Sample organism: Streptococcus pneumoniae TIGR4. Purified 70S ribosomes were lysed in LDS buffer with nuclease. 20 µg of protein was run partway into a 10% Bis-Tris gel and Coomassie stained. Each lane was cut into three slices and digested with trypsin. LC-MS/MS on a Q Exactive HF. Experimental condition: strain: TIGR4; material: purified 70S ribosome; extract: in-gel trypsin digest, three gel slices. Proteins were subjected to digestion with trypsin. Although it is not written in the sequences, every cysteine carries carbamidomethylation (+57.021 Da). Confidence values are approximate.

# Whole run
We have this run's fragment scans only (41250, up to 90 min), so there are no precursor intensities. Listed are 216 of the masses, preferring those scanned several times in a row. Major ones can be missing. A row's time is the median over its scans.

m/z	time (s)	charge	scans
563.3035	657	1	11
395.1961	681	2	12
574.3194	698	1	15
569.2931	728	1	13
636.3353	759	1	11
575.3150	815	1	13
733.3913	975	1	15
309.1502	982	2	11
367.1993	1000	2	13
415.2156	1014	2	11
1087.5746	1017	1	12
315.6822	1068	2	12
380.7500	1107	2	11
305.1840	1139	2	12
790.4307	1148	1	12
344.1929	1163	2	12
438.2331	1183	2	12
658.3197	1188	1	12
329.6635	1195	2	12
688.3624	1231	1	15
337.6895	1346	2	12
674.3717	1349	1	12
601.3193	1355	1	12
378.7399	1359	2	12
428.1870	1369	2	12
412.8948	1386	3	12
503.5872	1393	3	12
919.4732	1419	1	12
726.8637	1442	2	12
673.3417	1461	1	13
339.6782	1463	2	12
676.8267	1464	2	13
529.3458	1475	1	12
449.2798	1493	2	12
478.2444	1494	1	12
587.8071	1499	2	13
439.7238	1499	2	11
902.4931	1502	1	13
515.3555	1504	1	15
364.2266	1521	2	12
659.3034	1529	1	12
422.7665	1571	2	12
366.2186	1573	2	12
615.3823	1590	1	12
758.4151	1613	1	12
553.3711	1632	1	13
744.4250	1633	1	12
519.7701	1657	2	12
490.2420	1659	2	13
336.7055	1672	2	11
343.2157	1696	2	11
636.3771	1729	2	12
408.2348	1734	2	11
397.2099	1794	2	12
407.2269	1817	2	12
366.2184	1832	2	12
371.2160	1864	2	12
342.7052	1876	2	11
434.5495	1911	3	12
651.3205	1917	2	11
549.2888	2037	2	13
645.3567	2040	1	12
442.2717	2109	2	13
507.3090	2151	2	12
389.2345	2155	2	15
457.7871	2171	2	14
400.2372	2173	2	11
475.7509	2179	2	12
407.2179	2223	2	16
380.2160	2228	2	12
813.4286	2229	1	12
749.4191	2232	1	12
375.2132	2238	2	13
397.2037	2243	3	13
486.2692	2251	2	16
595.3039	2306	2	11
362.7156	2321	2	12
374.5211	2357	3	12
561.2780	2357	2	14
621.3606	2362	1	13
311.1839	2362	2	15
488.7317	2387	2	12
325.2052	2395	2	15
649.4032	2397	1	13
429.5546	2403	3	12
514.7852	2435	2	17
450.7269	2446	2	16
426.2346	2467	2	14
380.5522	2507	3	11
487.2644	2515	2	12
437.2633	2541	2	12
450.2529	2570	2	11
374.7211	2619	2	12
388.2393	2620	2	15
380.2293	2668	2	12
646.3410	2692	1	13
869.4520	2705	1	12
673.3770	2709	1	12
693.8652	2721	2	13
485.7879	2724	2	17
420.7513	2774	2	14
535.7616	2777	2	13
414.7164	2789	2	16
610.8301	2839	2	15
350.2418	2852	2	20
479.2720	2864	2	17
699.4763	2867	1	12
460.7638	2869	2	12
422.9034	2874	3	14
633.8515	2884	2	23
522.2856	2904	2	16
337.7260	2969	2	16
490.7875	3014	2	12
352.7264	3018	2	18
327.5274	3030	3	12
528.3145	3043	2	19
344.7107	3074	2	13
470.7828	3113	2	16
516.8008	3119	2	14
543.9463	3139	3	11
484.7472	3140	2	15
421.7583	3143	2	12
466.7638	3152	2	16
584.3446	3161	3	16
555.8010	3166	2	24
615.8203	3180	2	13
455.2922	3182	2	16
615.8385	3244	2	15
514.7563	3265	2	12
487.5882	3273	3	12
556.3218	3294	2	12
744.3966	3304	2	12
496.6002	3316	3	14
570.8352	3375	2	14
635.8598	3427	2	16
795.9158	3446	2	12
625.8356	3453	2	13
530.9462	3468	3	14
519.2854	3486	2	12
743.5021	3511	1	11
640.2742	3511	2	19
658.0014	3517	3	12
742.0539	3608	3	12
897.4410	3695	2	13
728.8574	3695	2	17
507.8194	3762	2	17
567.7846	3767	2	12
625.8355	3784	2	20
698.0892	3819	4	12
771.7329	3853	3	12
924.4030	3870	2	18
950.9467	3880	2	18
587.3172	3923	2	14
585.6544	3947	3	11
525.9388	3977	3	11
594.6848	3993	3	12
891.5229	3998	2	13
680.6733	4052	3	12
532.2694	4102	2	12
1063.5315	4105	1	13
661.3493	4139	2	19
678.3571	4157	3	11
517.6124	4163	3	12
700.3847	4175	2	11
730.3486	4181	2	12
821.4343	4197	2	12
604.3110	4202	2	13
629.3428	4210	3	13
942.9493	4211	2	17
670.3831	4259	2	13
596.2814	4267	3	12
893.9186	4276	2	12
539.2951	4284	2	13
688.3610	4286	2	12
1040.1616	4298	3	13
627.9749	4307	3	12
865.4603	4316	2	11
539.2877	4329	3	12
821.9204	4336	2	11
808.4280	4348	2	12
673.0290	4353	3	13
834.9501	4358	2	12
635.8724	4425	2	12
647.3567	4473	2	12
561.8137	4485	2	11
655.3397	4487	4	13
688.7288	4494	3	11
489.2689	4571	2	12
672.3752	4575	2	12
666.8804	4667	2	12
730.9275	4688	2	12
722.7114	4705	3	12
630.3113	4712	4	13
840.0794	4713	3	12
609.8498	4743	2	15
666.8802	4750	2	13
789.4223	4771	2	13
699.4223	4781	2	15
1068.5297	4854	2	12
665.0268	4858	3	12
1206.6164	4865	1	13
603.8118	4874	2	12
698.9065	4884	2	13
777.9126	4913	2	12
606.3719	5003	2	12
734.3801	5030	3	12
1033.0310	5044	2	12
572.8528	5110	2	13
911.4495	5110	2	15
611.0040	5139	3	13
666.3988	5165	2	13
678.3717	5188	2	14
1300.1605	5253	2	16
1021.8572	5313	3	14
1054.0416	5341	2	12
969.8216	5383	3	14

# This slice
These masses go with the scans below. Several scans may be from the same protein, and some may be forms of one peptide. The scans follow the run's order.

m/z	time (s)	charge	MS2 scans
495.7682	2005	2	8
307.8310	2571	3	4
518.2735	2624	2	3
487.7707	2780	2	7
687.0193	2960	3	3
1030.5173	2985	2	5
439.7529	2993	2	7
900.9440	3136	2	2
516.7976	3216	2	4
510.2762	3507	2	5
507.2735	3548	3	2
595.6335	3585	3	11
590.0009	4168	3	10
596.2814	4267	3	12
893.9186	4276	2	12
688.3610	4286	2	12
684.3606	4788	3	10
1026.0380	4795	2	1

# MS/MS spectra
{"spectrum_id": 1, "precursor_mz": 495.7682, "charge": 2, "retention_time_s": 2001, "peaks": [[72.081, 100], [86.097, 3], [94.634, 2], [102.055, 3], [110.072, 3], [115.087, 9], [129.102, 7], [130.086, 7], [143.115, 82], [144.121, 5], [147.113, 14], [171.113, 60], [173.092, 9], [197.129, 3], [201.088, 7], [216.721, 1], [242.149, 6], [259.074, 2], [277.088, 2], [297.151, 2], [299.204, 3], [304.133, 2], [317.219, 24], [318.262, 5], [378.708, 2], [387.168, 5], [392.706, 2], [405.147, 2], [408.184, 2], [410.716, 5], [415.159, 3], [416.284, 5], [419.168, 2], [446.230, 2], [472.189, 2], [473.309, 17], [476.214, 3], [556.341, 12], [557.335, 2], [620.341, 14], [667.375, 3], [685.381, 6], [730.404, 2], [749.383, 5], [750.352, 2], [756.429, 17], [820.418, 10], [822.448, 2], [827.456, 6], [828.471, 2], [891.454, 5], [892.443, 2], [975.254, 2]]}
Assigned peaks: 147.113 = y(1); 317.219 = y(3); 416.284 = y(4); 473.309 = y(5); 620.341 = y(6); 749.383 = y(7); 820.418 = y(8); 410.716 = y(8) 2+; 891.454 = y(9); 446.230 = y(9) 2+; 171.113 = b(2); 242.149 = b(3); 129.102 = y(1)-H2O; 130.086 = y(1)-NH3; 556.341 = y(6)-CH4SO; 827.456 = y(9)-CH4SO; 173.092 = int AE-CO; 201.088 = int AE; 304.133 = int M[Oxidation]GV; 72.081 = V immonium; 86.097 = L/I immonium; 102.055 = E immonium
Top candidate: VAAEM[Oxidation]GVGIK (99%)

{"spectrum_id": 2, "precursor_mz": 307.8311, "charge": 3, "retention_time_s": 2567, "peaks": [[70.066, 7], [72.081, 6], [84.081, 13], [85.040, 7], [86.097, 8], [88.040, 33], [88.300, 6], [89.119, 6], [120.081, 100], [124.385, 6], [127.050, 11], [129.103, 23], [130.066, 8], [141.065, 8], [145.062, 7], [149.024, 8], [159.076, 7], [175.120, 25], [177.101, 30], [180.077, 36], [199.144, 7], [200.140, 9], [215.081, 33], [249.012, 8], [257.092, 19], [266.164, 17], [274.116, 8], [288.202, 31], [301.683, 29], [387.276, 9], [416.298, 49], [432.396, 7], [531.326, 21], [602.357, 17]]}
Assigned peaks: 175.120 = y(1); 288.202 = y(2); 416.298 = y(3); 531.326 = y(4); 266.164 = y(4) 2+; 602.357 = y(5); 301.683 = y(5) 2+; 200.140 = y(3)-NH3 2+; 88.040 = a(1); 145.062 = a(2); 84.081 = K-NH3 immonium; 86.097 = L/I immonium; 120.081 = F immonium
Top candidate: DGFADKLR (99%)

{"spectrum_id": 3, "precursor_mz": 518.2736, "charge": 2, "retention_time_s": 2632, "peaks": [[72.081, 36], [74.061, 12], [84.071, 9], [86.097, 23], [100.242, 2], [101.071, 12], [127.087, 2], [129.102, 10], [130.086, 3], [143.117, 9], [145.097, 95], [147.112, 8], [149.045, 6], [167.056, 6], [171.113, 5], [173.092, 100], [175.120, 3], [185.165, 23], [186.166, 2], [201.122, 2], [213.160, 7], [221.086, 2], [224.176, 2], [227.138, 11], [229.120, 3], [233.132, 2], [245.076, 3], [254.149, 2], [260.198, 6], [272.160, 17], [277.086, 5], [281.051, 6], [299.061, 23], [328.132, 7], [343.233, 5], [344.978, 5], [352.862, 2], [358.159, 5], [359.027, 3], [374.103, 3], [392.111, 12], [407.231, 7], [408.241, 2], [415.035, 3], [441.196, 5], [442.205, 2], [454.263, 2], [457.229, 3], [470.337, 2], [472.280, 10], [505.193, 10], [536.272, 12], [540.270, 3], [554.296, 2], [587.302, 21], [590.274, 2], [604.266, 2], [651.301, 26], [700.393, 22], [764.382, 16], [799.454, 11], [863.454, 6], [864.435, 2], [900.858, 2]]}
Assigned peaks: 147.112 = y(1); 260.198 = y(2); 407.231 = y(3); 536.272 = y(4); 651.301 = y(5); 764.382 = y(6); 863.454 = y(7); 173.092 = b(2); 272.160 = b(3); 129.102 = y(1)-H2O; 130.086 = y(1)-NH3; 343.233 = y(3)-CH4SO; 472.280 = y(4)-CH4SO; 587.302 = y(5)-CH4SO; 799.454 = y(7)-CH4SO; 254.149 = b(3)-H2O; 74.061 = a(1); 145.097 = a(2); 143.117 = int AV-CO; 171.113 = int AV; 185.165 = int VI-CO; 201.122 = int ID-CO; 213.160 = int VI; 229.120 = int ID; 245.076 = int DE; 277.086 = int EM[Oxidation]; 358.159 = int IDE; 374.103 = int DEM[Oxidation]-H2O; 392.111 = int DEM[Oxidation]; 457.229 = int VIDE; 505.193 = int IDEM[Oxidation]; 72.081 = V immonium; 86.097 = L/I immonium
Top candidate: TAVIDEM[Oxidation]IK (99%)

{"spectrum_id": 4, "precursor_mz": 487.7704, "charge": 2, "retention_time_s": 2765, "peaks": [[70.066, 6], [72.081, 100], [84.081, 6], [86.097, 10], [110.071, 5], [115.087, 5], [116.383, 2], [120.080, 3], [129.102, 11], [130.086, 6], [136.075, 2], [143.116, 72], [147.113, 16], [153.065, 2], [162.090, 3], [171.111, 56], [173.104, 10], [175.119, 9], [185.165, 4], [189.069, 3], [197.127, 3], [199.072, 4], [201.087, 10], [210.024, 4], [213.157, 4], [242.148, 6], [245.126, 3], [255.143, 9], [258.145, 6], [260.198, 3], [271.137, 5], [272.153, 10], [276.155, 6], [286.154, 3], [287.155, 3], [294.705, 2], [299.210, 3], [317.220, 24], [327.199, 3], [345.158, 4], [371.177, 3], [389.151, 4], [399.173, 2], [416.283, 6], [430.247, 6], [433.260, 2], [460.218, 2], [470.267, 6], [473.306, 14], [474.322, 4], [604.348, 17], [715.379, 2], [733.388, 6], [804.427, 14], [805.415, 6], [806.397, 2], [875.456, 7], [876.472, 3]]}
Relative to scan 1, this peptide measures about 16.00 Da lighter. Shared peaks include that scan's b(2), b(3), y(1), y(3), y(4) and y(5). Moved by the same mass: that scan's y(6) to 604.348, y(7) to 733.388, y(8) to 804.427, y(9) to 875.456.
Assigned peaks: 147.113 = y(1); 260.198 = y(2); 317.220 = y(3); 416.283 = y(4); 473.306 = y(5); 604.348 = y(6); 733.388 = y(7); 804.427 = y(8); 875.456 = y(9); 171.111 = b(2); 242.148 = b(3); 129.102 = y(1)-H2O; 130.086 = y(1)-NH3; 715.379 = y(7)-H2O; 143.116 = a(2); 189.069 = int MG; 201.087 = int AE; 327.199 = int GVGI; 345.158 = int MGVG; 72.081 = V immonium; 84.081 = K-NH3 immonium; 86.097 = L/I immonium
Top candidate: VAAEMGVGIK (99%)

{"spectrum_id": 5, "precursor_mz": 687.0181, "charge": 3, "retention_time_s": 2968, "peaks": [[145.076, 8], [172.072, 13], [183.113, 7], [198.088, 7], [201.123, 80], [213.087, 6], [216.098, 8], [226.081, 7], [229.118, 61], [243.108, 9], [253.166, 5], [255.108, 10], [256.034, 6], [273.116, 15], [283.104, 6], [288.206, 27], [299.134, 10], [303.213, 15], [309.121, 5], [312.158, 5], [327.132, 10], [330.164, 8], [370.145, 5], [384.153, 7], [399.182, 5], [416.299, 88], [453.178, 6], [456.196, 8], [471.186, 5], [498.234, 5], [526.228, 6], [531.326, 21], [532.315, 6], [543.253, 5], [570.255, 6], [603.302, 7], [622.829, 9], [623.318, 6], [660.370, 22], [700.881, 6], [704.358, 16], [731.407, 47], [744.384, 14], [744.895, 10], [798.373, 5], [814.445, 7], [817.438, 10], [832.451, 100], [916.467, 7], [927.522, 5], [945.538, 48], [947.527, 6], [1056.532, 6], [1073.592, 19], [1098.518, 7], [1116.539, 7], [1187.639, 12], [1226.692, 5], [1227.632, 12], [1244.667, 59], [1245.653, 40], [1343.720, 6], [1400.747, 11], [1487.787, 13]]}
Assigned peaks: 303.213 = y(2); 416.299 = y(3); 531.326 = y(4); 660.370 = y(5); 731.407 = y(6); 832.451 = y(7); 945.538 = y(8); 1073.592 = y(9); 1187.639 = y(10); 1244.667 = y(11); 622.829 = y(11) 2+; 1343.720 = y(12); 1400.747 = y(13); 700.881 = y(13) 2+; 1487.787 = y(14); 744.384 = y(14) 2+; 229.118 = b(2); 330.164 = b(3); 814.445 = y(7)-H2O; 927.522 = y(8)-H2O; 1227.632 = y(11)-NH3; 312.158 = b(3)-H2O; 798.373 = b(9)-NH3; 201.123 = a(2); 172.072 = int NG; 198.088 = int TN-H2O; 216.098 = int TN; 243.108 = int NQ
Top candidate: VETNGASGVGNQLTAEDIRK (99%)

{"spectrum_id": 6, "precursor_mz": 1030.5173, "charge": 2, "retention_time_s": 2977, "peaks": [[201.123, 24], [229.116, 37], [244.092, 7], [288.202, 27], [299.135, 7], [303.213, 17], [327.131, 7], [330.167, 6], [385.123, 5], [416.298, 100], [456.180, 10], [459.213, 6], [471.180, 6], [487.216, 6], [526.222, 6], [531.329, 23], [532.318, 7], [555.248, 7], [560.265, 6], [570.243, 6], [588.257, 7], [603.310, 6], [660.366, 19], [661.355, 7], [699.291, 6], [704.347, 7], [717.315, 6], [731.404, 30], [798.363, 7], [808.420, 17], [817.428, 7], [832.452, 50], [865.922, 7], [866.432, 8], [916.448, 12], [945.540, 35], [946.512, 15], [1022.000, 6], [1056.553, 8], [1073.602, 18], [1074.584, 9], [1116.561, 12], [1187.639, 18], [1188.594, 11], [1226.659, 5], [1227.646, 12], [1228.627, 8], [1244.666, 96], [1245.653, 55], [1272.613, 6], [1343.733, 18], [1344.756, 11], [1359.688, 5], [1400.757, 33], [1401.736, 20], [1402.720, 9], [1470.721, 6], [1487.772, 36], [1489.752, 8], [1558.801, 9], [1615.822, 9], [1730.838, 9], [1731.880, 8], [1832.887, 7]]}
Against scan 5, the neutral mass is about 0.99 Da heavier. Shared peaks include scan 5's y(7), y(8), y(9), y(10), y(11), y(12), y(13) and y(14).
Assigned peaks: 303.213 = y(2); 416.298 = y(3); 531.329 = y(4); 660.366 = y(5); 731.404 = y(6); 832.452 = y(7); 945.540 = y(8); 1073.602 = y(9); 1187.639 = y(10); 1244.666 = y(11); 1343.733 = y(12); 1400.757 = y(13); 1487.772 = y(14); 1558.801 = y(15); 1615.822 = y(16); 808.420 = y(16) 2+; 1730.838 = y(17); 865.922 = y(17) 2+; 916.448 = y(18) 2+; 229.116 = b(2); 330.167 = b(3); 717.315 = b(8); 1056.553 = y(9)-NH3; 1226.659 = y(11)-H2O; 1227.646 = y(11)-NH3; 555.248 = b(6)-H2O; 699.291 = b(8)-H2O; 798.363 = b(9)-H2O; 201.123 = a(2); 1022.000 = parent-NH3 2+; 244.092 = int N[Deamidated]GA
Top candidate: VETN[Deamidated]GASGVGNQLTAEDIRK (99%)

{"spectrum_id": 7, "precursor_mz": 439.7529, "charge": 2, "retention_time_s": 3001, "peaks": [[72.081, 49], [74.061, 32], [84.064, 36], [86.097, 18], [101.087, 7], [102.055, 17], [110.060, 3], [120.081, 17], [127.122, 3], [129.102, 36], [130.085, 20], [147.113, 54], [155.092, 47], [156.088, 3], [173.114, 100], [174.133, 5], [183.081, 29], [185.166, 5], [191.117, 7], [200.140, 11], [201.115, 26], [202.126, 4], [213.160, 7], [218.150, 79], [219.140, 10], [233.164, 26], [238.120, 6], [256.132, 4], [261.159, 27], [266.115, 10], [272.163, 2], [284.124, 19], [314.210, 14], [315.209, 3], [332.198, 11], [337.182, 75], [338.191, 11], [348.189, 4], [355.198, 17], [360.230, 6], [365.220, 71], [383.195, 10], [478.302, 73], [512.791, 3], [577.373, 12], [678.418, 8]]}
Assigned peaks: 147.113 = y(1); 218.150 = y(2); 365.220 = y(3); 478.302 = y(4); 577.373 = y(5); 678.418 = y(6); 129.102 = y(1)-H2O; 130.085 = y(1)-NH3; 200.140 = y(2)-H2O; 348.189 = y(3)-NH3; 284.124 = b(3)-H2O; 383.195 = b(4)-H2O; 102.055 = a(1); 185.166 = int VL-CO; 213.160 = int VL; 233.164 = int LF-CO; 261.159 = int LF; 272.163 = int ATV; 314.210 = int TVL; 332.198 = int LFA; 360.230 = int VLF; 72.081 = V immonium; 74.061 = T immonium; 86.097 = L/I immonium; 120.081 = F immonium
Top candidate: EATVLFAK (99%)

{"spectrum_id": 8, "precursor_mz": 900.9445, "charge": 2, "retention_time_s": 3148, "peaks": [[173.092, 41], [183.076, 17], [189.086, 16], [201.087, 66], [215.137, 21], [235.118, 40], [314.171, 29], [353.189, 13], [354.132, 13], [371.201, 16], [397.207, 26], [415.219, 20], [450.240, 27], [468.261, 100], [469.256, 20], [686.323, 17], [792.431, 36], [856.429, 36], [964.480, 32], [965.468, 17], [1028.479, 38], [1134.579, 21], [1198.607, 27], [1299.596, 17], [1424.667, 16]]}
Assigned peaks: 371.201 = y(3); 468.261 = y(4); 686.323 = y(6); 856.429 = y(8); 1028.479 = y(10); 1198.607 = y(12); 201.087 = b(2); 314.171 = b(3); 415.219 = b(4); 353.189 = y(3)-H2O; 450.240 = y(4)-H2O; 792.431 = y(8)-CH4SO; 964.480 = y(10)-CH4SO; 183.076 = b(2)-H2O; 397.207 = b(4)-H2O; 173.092 = a(2); 189.086 = int TS; 215.137 = int LT; 235.118 = int PH
Top candidate: EALTSTGLGDGIAM[Oxidation]PHSK (99%)

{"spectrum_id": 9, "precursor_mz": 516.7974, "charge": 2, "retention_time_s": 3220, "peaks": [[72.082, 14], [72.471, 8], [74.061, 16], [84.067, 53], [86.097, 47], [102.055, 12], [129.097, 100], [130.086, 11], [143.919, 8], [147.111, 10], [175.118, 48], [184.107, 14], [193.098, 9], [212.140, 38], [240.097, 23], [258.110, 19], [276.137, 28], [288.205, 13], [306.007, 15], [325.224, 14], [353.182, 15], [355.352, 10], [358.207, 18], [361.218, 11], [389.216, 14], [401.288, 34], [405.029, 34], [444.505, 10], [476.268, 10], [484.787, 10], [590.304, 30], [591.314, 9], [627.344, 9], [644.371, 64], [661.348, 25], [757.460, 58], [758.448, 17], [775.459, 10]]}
Assigned peaks: 175.118 = y(1); 288.205 = y(2); 401.288 = y(3); 644.371 = y(5); 757.460 = y(6); 276.137 = b(2); 389.216 = b(3); 627.344 = y(5)-NH3; 212.140 = b(2)-CH4SO; 325.224 = b(3)-CH4SO; 86.097 = L/I immonium
Top candidate: M[Oxidation]KIQDLLR (99%)

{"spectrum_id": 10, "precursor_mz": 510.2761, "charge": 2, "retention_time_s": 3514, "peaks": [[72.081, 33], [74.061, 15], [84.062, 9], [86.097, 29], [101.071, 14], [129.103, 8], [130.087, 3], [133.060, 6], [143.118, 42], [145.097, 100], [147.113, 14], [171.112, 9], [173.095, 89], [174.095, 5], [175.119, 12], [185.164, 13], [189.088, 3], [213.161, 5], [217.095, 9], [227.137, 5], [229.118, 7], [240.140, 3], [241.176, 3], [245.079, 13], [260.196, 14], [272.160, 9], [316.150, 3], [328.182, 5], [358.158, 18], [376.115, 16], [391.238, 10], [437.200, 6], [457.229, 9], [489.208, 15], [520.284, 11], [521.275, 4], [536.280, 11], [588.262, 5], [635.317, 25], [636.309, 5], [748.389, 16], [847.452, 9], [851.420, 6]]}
Against scan 3, the neutral mass is about 16.00 Da lighter. Recurring here: scan 3's b(2), b(3), y(1) and y(2). Shifted by that mass: scan 3's y(3) to 391.238, y(4) to 520.284, y(5) to 635.317, y(6) to 748.389, y(7) to 847.452.
Assigned peaks: 147.113 = y(1); 260.196 = y(2); 391.238 = y(3); 520.284 = y(4); 635.317 = y(5); 748.389 = y(6); 847.452 = y(7); 173.095 = b(2); 272.160 = b(3); 129.103 = y(1)-H2O; 130.087 = y(1)-NH3; 74.061 = a(1); 145.097 = a(2); 143.118 = int AV-CO; 171.112 = int AV; 185.164 = int VI-CO; 213.161 = int VI; 229.118 = int ID; 245.079 = int DE; 358.158 = int IDE; 376.115 = int DEM; 457.229 = int VIDE; 72.081 = V immonium; 86.097 = L/I immonium
Top candidate: TAVIDEMIK (99%)

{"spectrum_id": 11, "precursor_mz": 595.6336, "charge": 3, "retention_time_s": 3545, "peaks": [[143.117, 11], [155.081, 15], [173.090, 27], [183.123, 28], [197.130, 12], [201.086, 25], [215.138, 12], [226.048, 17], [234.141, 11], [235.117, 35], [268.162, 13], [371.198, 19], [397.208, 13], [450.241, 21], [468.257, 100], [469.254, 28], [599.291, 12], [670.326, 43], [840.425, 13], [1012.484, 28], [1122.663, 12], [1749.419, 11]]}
Relative to scan 8, the neutral mass is about 16.00 Da lighter. Recurring here: scan 8's b(2), y(3) and y(4). Moved by the same mass: scan 8's y(6) to 670.326, y(8) to 840.425, y(10) to 1012.484.
Assigned peaks: 234.141 = y(2); 371.198 = y(3); 468.257 = y(4); 599.291 = y(5); 670.326 = y(6); 840.425 = y(8); 1012.484 = y(10); 201.086 = b(2); 450.241 = y(4)-H2O; 397.208 = b(4)-H2O; 173.090 = a(2); 215.138 = int LT; 235.117 = int PH
Top candidate: EALTSTGLGDGIAMPHSK (90%)

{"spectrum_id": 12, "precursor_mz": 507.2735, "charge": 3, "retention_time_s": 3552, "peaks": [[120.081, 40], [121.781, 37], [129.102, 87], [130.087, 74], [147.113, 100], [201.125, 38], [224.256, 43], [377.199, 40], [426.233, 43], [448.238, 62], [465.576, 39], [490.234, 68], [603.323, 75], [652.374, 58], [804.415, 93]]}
Assigned peaks: 147.113 = y(1); 377.199 = y(3); 448.238 = y(4); 804.415 = y(7); 426.233 = y(11) 3+; 490.234 = b(4); 603.323 = b(5); 129.102 = y(1)-H2O; 130.087 = y(1)-NH3
Top candidate: KDVM[Oxidation]LLDLQATEK (99%)

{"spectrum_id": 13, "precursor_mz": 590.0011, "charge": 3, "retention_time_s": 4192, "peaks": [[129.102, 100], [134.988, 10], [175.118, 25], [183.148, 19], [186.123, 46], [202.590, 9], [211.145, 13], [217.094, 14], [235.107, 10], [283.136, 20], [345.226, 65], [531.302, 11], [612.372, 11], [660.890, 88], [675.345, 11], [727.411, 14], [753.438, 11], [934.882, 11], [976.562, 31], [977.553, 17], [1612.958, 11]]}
Assigned peaks: 175.118 = y(1); 345.226 = y(3); 727.411 = y(7); 612.372 = y(11) 2+; 660.890 = y(12) 2+; 753.438 = y(14) 2+; 235.107 = a(2); 183.148 = int PL-CO; 186.123 = int GK; 211.145 = int PL
Top candidate: FDGKPLINRPVADGIR (90%)

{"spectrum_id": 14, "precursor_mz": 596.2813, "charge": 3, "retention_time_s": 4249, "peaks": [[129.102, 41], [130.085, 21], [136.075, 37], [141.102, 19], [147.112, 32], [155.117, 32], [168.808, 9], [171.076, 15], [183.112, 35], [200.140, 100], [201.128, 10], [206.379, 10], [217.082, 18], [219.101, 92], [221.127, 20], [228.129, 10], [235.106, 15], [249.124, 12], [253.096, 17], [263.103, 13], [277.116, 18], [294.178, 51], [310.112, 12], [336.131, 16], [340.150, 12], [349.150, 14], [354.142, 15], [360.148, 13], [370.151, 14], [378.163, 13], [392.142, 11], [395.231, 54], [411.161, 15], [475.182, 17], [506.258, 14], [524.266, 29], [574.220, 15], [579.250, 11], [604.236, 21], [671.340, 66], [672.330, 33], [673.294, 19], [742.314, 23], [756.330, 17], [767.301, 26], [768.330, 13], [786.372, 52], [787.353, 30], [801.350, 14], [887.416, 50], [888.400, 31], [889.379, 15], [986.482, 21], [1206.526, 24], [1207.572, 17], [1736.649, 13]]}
Assigned peaks: 147.112 = y(1); 294.178 = y(2); 395.231 = y(3); 524.266 = y(4); 671.340 = y(5); 786.372 = y(6); 887.416 = y(7); 986.482 = y(8); 672.330 = y(11) 2+; 801.350 = b(7); 129.102 = y(1)-H2O; 130.085 = y(1)-NH3; 506.258 = y(4)-H2O; 200.140 = a(2); 217.082 = int TD; 221.127 = int TF-CO; 235.106 = int DF-CO; 249.124 = int TF; 263.103 = int DF; 277.116 = int FE; 310.112 = int DHG; 336.131 = int TDH-H2O; 354.142 = int TDH; 378.163 = int FET; 392.142 = int DFE; 411.161 = int TDHG; 136.075 = Y immonium
Top candidate: NLTDHGYVTDFETFK (99%)

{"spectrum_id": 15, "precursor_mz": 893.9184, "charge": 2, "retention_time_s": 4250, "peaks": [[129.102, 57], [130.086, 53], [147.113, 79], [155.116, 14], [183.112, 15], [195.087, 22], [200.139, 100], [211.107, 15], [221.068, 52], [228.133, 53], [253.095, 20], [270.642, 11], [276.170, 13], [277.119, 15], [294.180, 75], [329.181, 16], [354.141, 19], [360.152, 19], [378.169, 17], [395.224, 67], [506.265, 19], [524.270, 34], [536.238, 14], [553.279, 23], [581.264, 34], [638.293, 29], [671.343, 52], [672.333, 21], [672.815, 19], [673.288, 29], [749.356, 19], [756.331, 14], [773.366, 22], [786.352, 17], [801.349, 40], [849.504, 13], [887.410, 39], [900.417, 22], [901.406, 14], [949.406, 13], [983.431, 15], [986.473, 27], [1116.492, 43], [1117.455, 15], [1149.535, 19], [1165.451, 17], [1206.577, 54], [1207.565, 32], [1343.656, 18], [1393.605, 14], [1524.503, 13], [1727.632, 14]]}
The same neutral mass as scan 14, in a different charge state and at about the same time. Shared peaks include scan 14's b(7), y(1), y(2), y(3), y(4), y(5), y(7) and y(8).
Assigned peaks: 147.113 = y(1); 294.180 = y(2); 395.224 = y(3); 524.270 = y(4); 671.343 = y(5); 786.352 = y(6); 887.410 = y(7); 986.473 = y(8); 1149.535 = y(9); 1206.577 = y(10); 228.133 = b(2); 329.181 = b(3); 581.264 = b(5); 638.293 = b(6); 801.349 = b(7); 900.417 = b(8); 1116.492 = b(10); 129.102 = y(1)-H2O; 130.086 = y(1)-NH3; 276.170 = y(2)-H2O; 506.265 = y(4)-H2O; 211.107 = b(2)-NH3; 200.139 = a(2); 195.087 = int HG; 277.119 = int FE; 354.141 = int TDH
Top candidate: NLTDHGYVTDFETFK (99%)

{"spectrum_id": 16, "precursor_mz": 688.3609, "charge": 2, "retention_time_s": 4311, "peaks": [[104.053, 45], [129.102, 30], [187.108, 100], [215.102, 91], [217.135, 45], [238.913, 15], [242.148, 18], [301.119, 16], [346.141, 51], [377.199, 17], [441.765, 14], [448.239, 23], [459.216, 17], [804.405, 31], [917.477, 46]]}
Against scan 12, the neutral mass is about 144.09 Da lighter. Recurring here: that scan's y(3), y(4) and y(7). Shifted by that mass: scan 12's b(4) to 346.141 (b(3) here).
Assigned peaks: 377.199 = y(3); 448.239 = y(4); 804.405 = y(7); 917.477 = y(8); 215.102 = b(2); 346.141 = b(3); 459.216 = b(4); 129.102 = y(1)-H2O; 187.108 = a(2); 242.148 = int LQ; 104.053 = M immonium
Top candidate: DVMLLDLQATEK (99%)

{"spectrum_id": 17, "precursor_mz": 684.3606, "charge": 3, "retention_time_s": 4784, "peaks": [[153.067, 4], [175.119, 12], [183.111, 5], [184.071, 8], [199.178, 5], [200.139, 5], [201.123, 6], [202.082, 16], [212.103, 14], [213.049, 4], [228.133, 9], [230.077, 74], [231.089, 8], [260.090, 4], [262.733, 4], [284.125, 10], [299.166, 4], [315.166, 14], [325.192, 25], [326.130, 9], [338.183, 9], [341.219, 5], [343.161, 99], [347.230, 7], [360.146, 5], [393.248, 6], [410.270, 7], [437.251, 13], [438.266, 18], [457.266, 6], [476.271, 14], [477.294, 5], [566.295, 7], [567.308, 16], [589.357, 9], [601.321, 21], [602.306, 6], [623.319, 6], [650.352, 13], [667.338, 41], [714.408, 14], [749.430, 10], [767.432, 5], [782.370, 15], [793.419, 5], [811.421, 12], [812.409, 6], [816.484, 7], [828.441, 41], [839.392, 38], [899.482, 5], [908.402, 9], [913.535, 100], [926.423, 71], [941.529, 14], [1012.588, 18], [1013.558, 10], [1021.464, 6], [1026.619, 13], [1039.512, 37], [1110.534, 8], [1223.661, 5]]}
Assigned peaks: 175.119 = y(1); 338.183 = y(2); 437.251 = y(3); 566.295 = y(4); 667.338 = y(5); 782.370 = y(6); 839.392 = y(7); 926.423 = y(8); 1039.512 = y(9); 1110.534 = y(10); 601.321 = b(5); 714.408 = b(6); 828.441 = b(7); 941.529 = b(8); 811.421 = b(7)-NH3; 260.090 = int SGD; 341.219 = int LIN
Top candidate: KTEELINLALSGDTEVYR (99%)
Likely co-fragmented peptide: NDLLPNLIETVK, 2+, precursor 684.89. Ions: 230.077 = b(2); 343.161 = b(3); 347.230 = y(3); 476.271 = y(4); 589.357 = y(5); 816.484 = y(7); 913.535 = y(8); 1026.619 = y(9)

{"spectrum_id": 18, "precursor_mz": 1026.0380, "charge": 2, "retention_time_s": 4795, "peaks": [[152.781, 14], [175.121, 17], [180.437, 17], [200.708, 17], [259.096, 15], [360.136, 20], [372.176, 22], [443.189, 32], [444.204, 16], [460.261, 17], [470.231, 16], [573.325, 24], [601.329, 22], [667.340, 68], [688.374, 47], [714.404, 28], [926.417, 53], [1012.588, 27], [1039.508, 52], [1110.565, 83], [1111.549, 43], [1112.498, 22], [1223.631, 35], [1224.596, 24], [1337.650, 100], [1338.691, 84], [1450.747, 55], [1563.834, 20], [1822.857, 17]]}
Same neutral mass as scan 17, at another charge and at about the same time. Recurring here: scan 17's b(5), b(6), y(1), y(5), y(8) and y(9).
Assigned peaks: 175.121 = y(1); 667.340 = y(5); 926.417 = y(8); 1039.508 = y(9); 1223.631 = y(11); 1337.650 = y(12); 1450.747 = y(13); 1563.834 = y(14); 601.329 = b(5); 714.404 = b(6); 470.231 = b(4)-H2O; 573.325 = a(5); 372.176 = int EEL
Top candidate: KTEELINLALSGDTEVYR (90%)

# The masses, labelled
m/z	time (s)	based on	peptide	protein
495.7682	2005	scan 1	VAAEM[Oxidation]GVGIK	PTS system, fructose specific IIABC components (A0A0H2UPH7)
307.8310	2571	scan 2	DGFADKLR	PTS system, fructose specific IIABC components (A0A0H2UPH7)
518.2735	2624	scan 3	TAVIDEM[Oxidation]IK	PTS system, fructose specific IIABC components (A0A0H2UPH7)
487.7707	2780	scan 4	VAAEMGVGIK	PTS system, fructose specific IIABC components (A0A0H2UPH7)
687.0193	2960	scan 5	VETNGASGVGNQLTAEDIRK	PTS system, fructose specific IIABC components (A0A0H2UPH7)
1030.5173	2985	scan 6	VETN[Deamidated]GASGVGNQLTAEDIRK	PTS system, fructose specific IIABC components (A0A0H2UPH7)
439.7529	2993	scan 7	EATVLFAK	PTS system, fructose specific IIABC components (A0A0H2UPH7)
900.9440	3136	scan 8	EALTSTGLGDGIAM[Oxidation]PHSK	PTS system, fructose specific IIABC components (A0A0H2UPH7)
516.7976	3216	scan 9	M[Oxidation]KIQDLLR	PTS system, fructose specific IIABC components (A0A0H2UPH7)
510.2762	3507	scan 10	TAVIDEMIK	PTS system, fructose specific IIABC components (A0A0H2UPH7)
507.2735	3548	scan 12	KDVM[Oxidation]LLDLQATEK	PTS system, fructose specific IIABC components (A0A0H2UPH7)
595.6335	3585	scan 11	EALTSTGLGDGIAMPHSK	PTS system, fructose specific IIABC components (A0A0H2UPH7)
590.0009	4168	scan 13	FDGKPLINRPVADGIR	PTS system, fructose specific IIABC components (A0A0H2UPH7)
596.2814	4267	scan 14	NLTDHGYVTDFETFK	PTS system, fructose specific IIABC components (A0A0H2UPH7)
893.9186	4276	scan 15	NLTDHGYVTDFETFK	PTS system, fructose specific IIABC components (A0A0H2UPH7)
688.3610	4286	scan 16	DVMLLDLQATEK	PTS system, fructose specific IIABC components (A0A0H2UPH7)
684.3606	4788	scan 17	KTEELINLALSGDTEVYR	PTS system, fructose specific IIABC components (A0A0H2UPH7)
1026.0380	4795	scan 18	KTEELINLALSGDTEVYR	PTS system, fructose specific IIABC components (A0A0H2UPH7)

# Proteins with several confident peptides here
- Scans 1, 2, 3, 4, 5, 6, 7, 8, 9, 10, 11, 12, 13, 14, 15, 16, 17 and 18: 12 peptides of PTS system, fructose specific IIABC components (SP_0877, A0A0H2UPH7). These scans cover residues 1-45, 52-69, 75-82, 127-134, 191-220 and 237-270 of its 650 residues.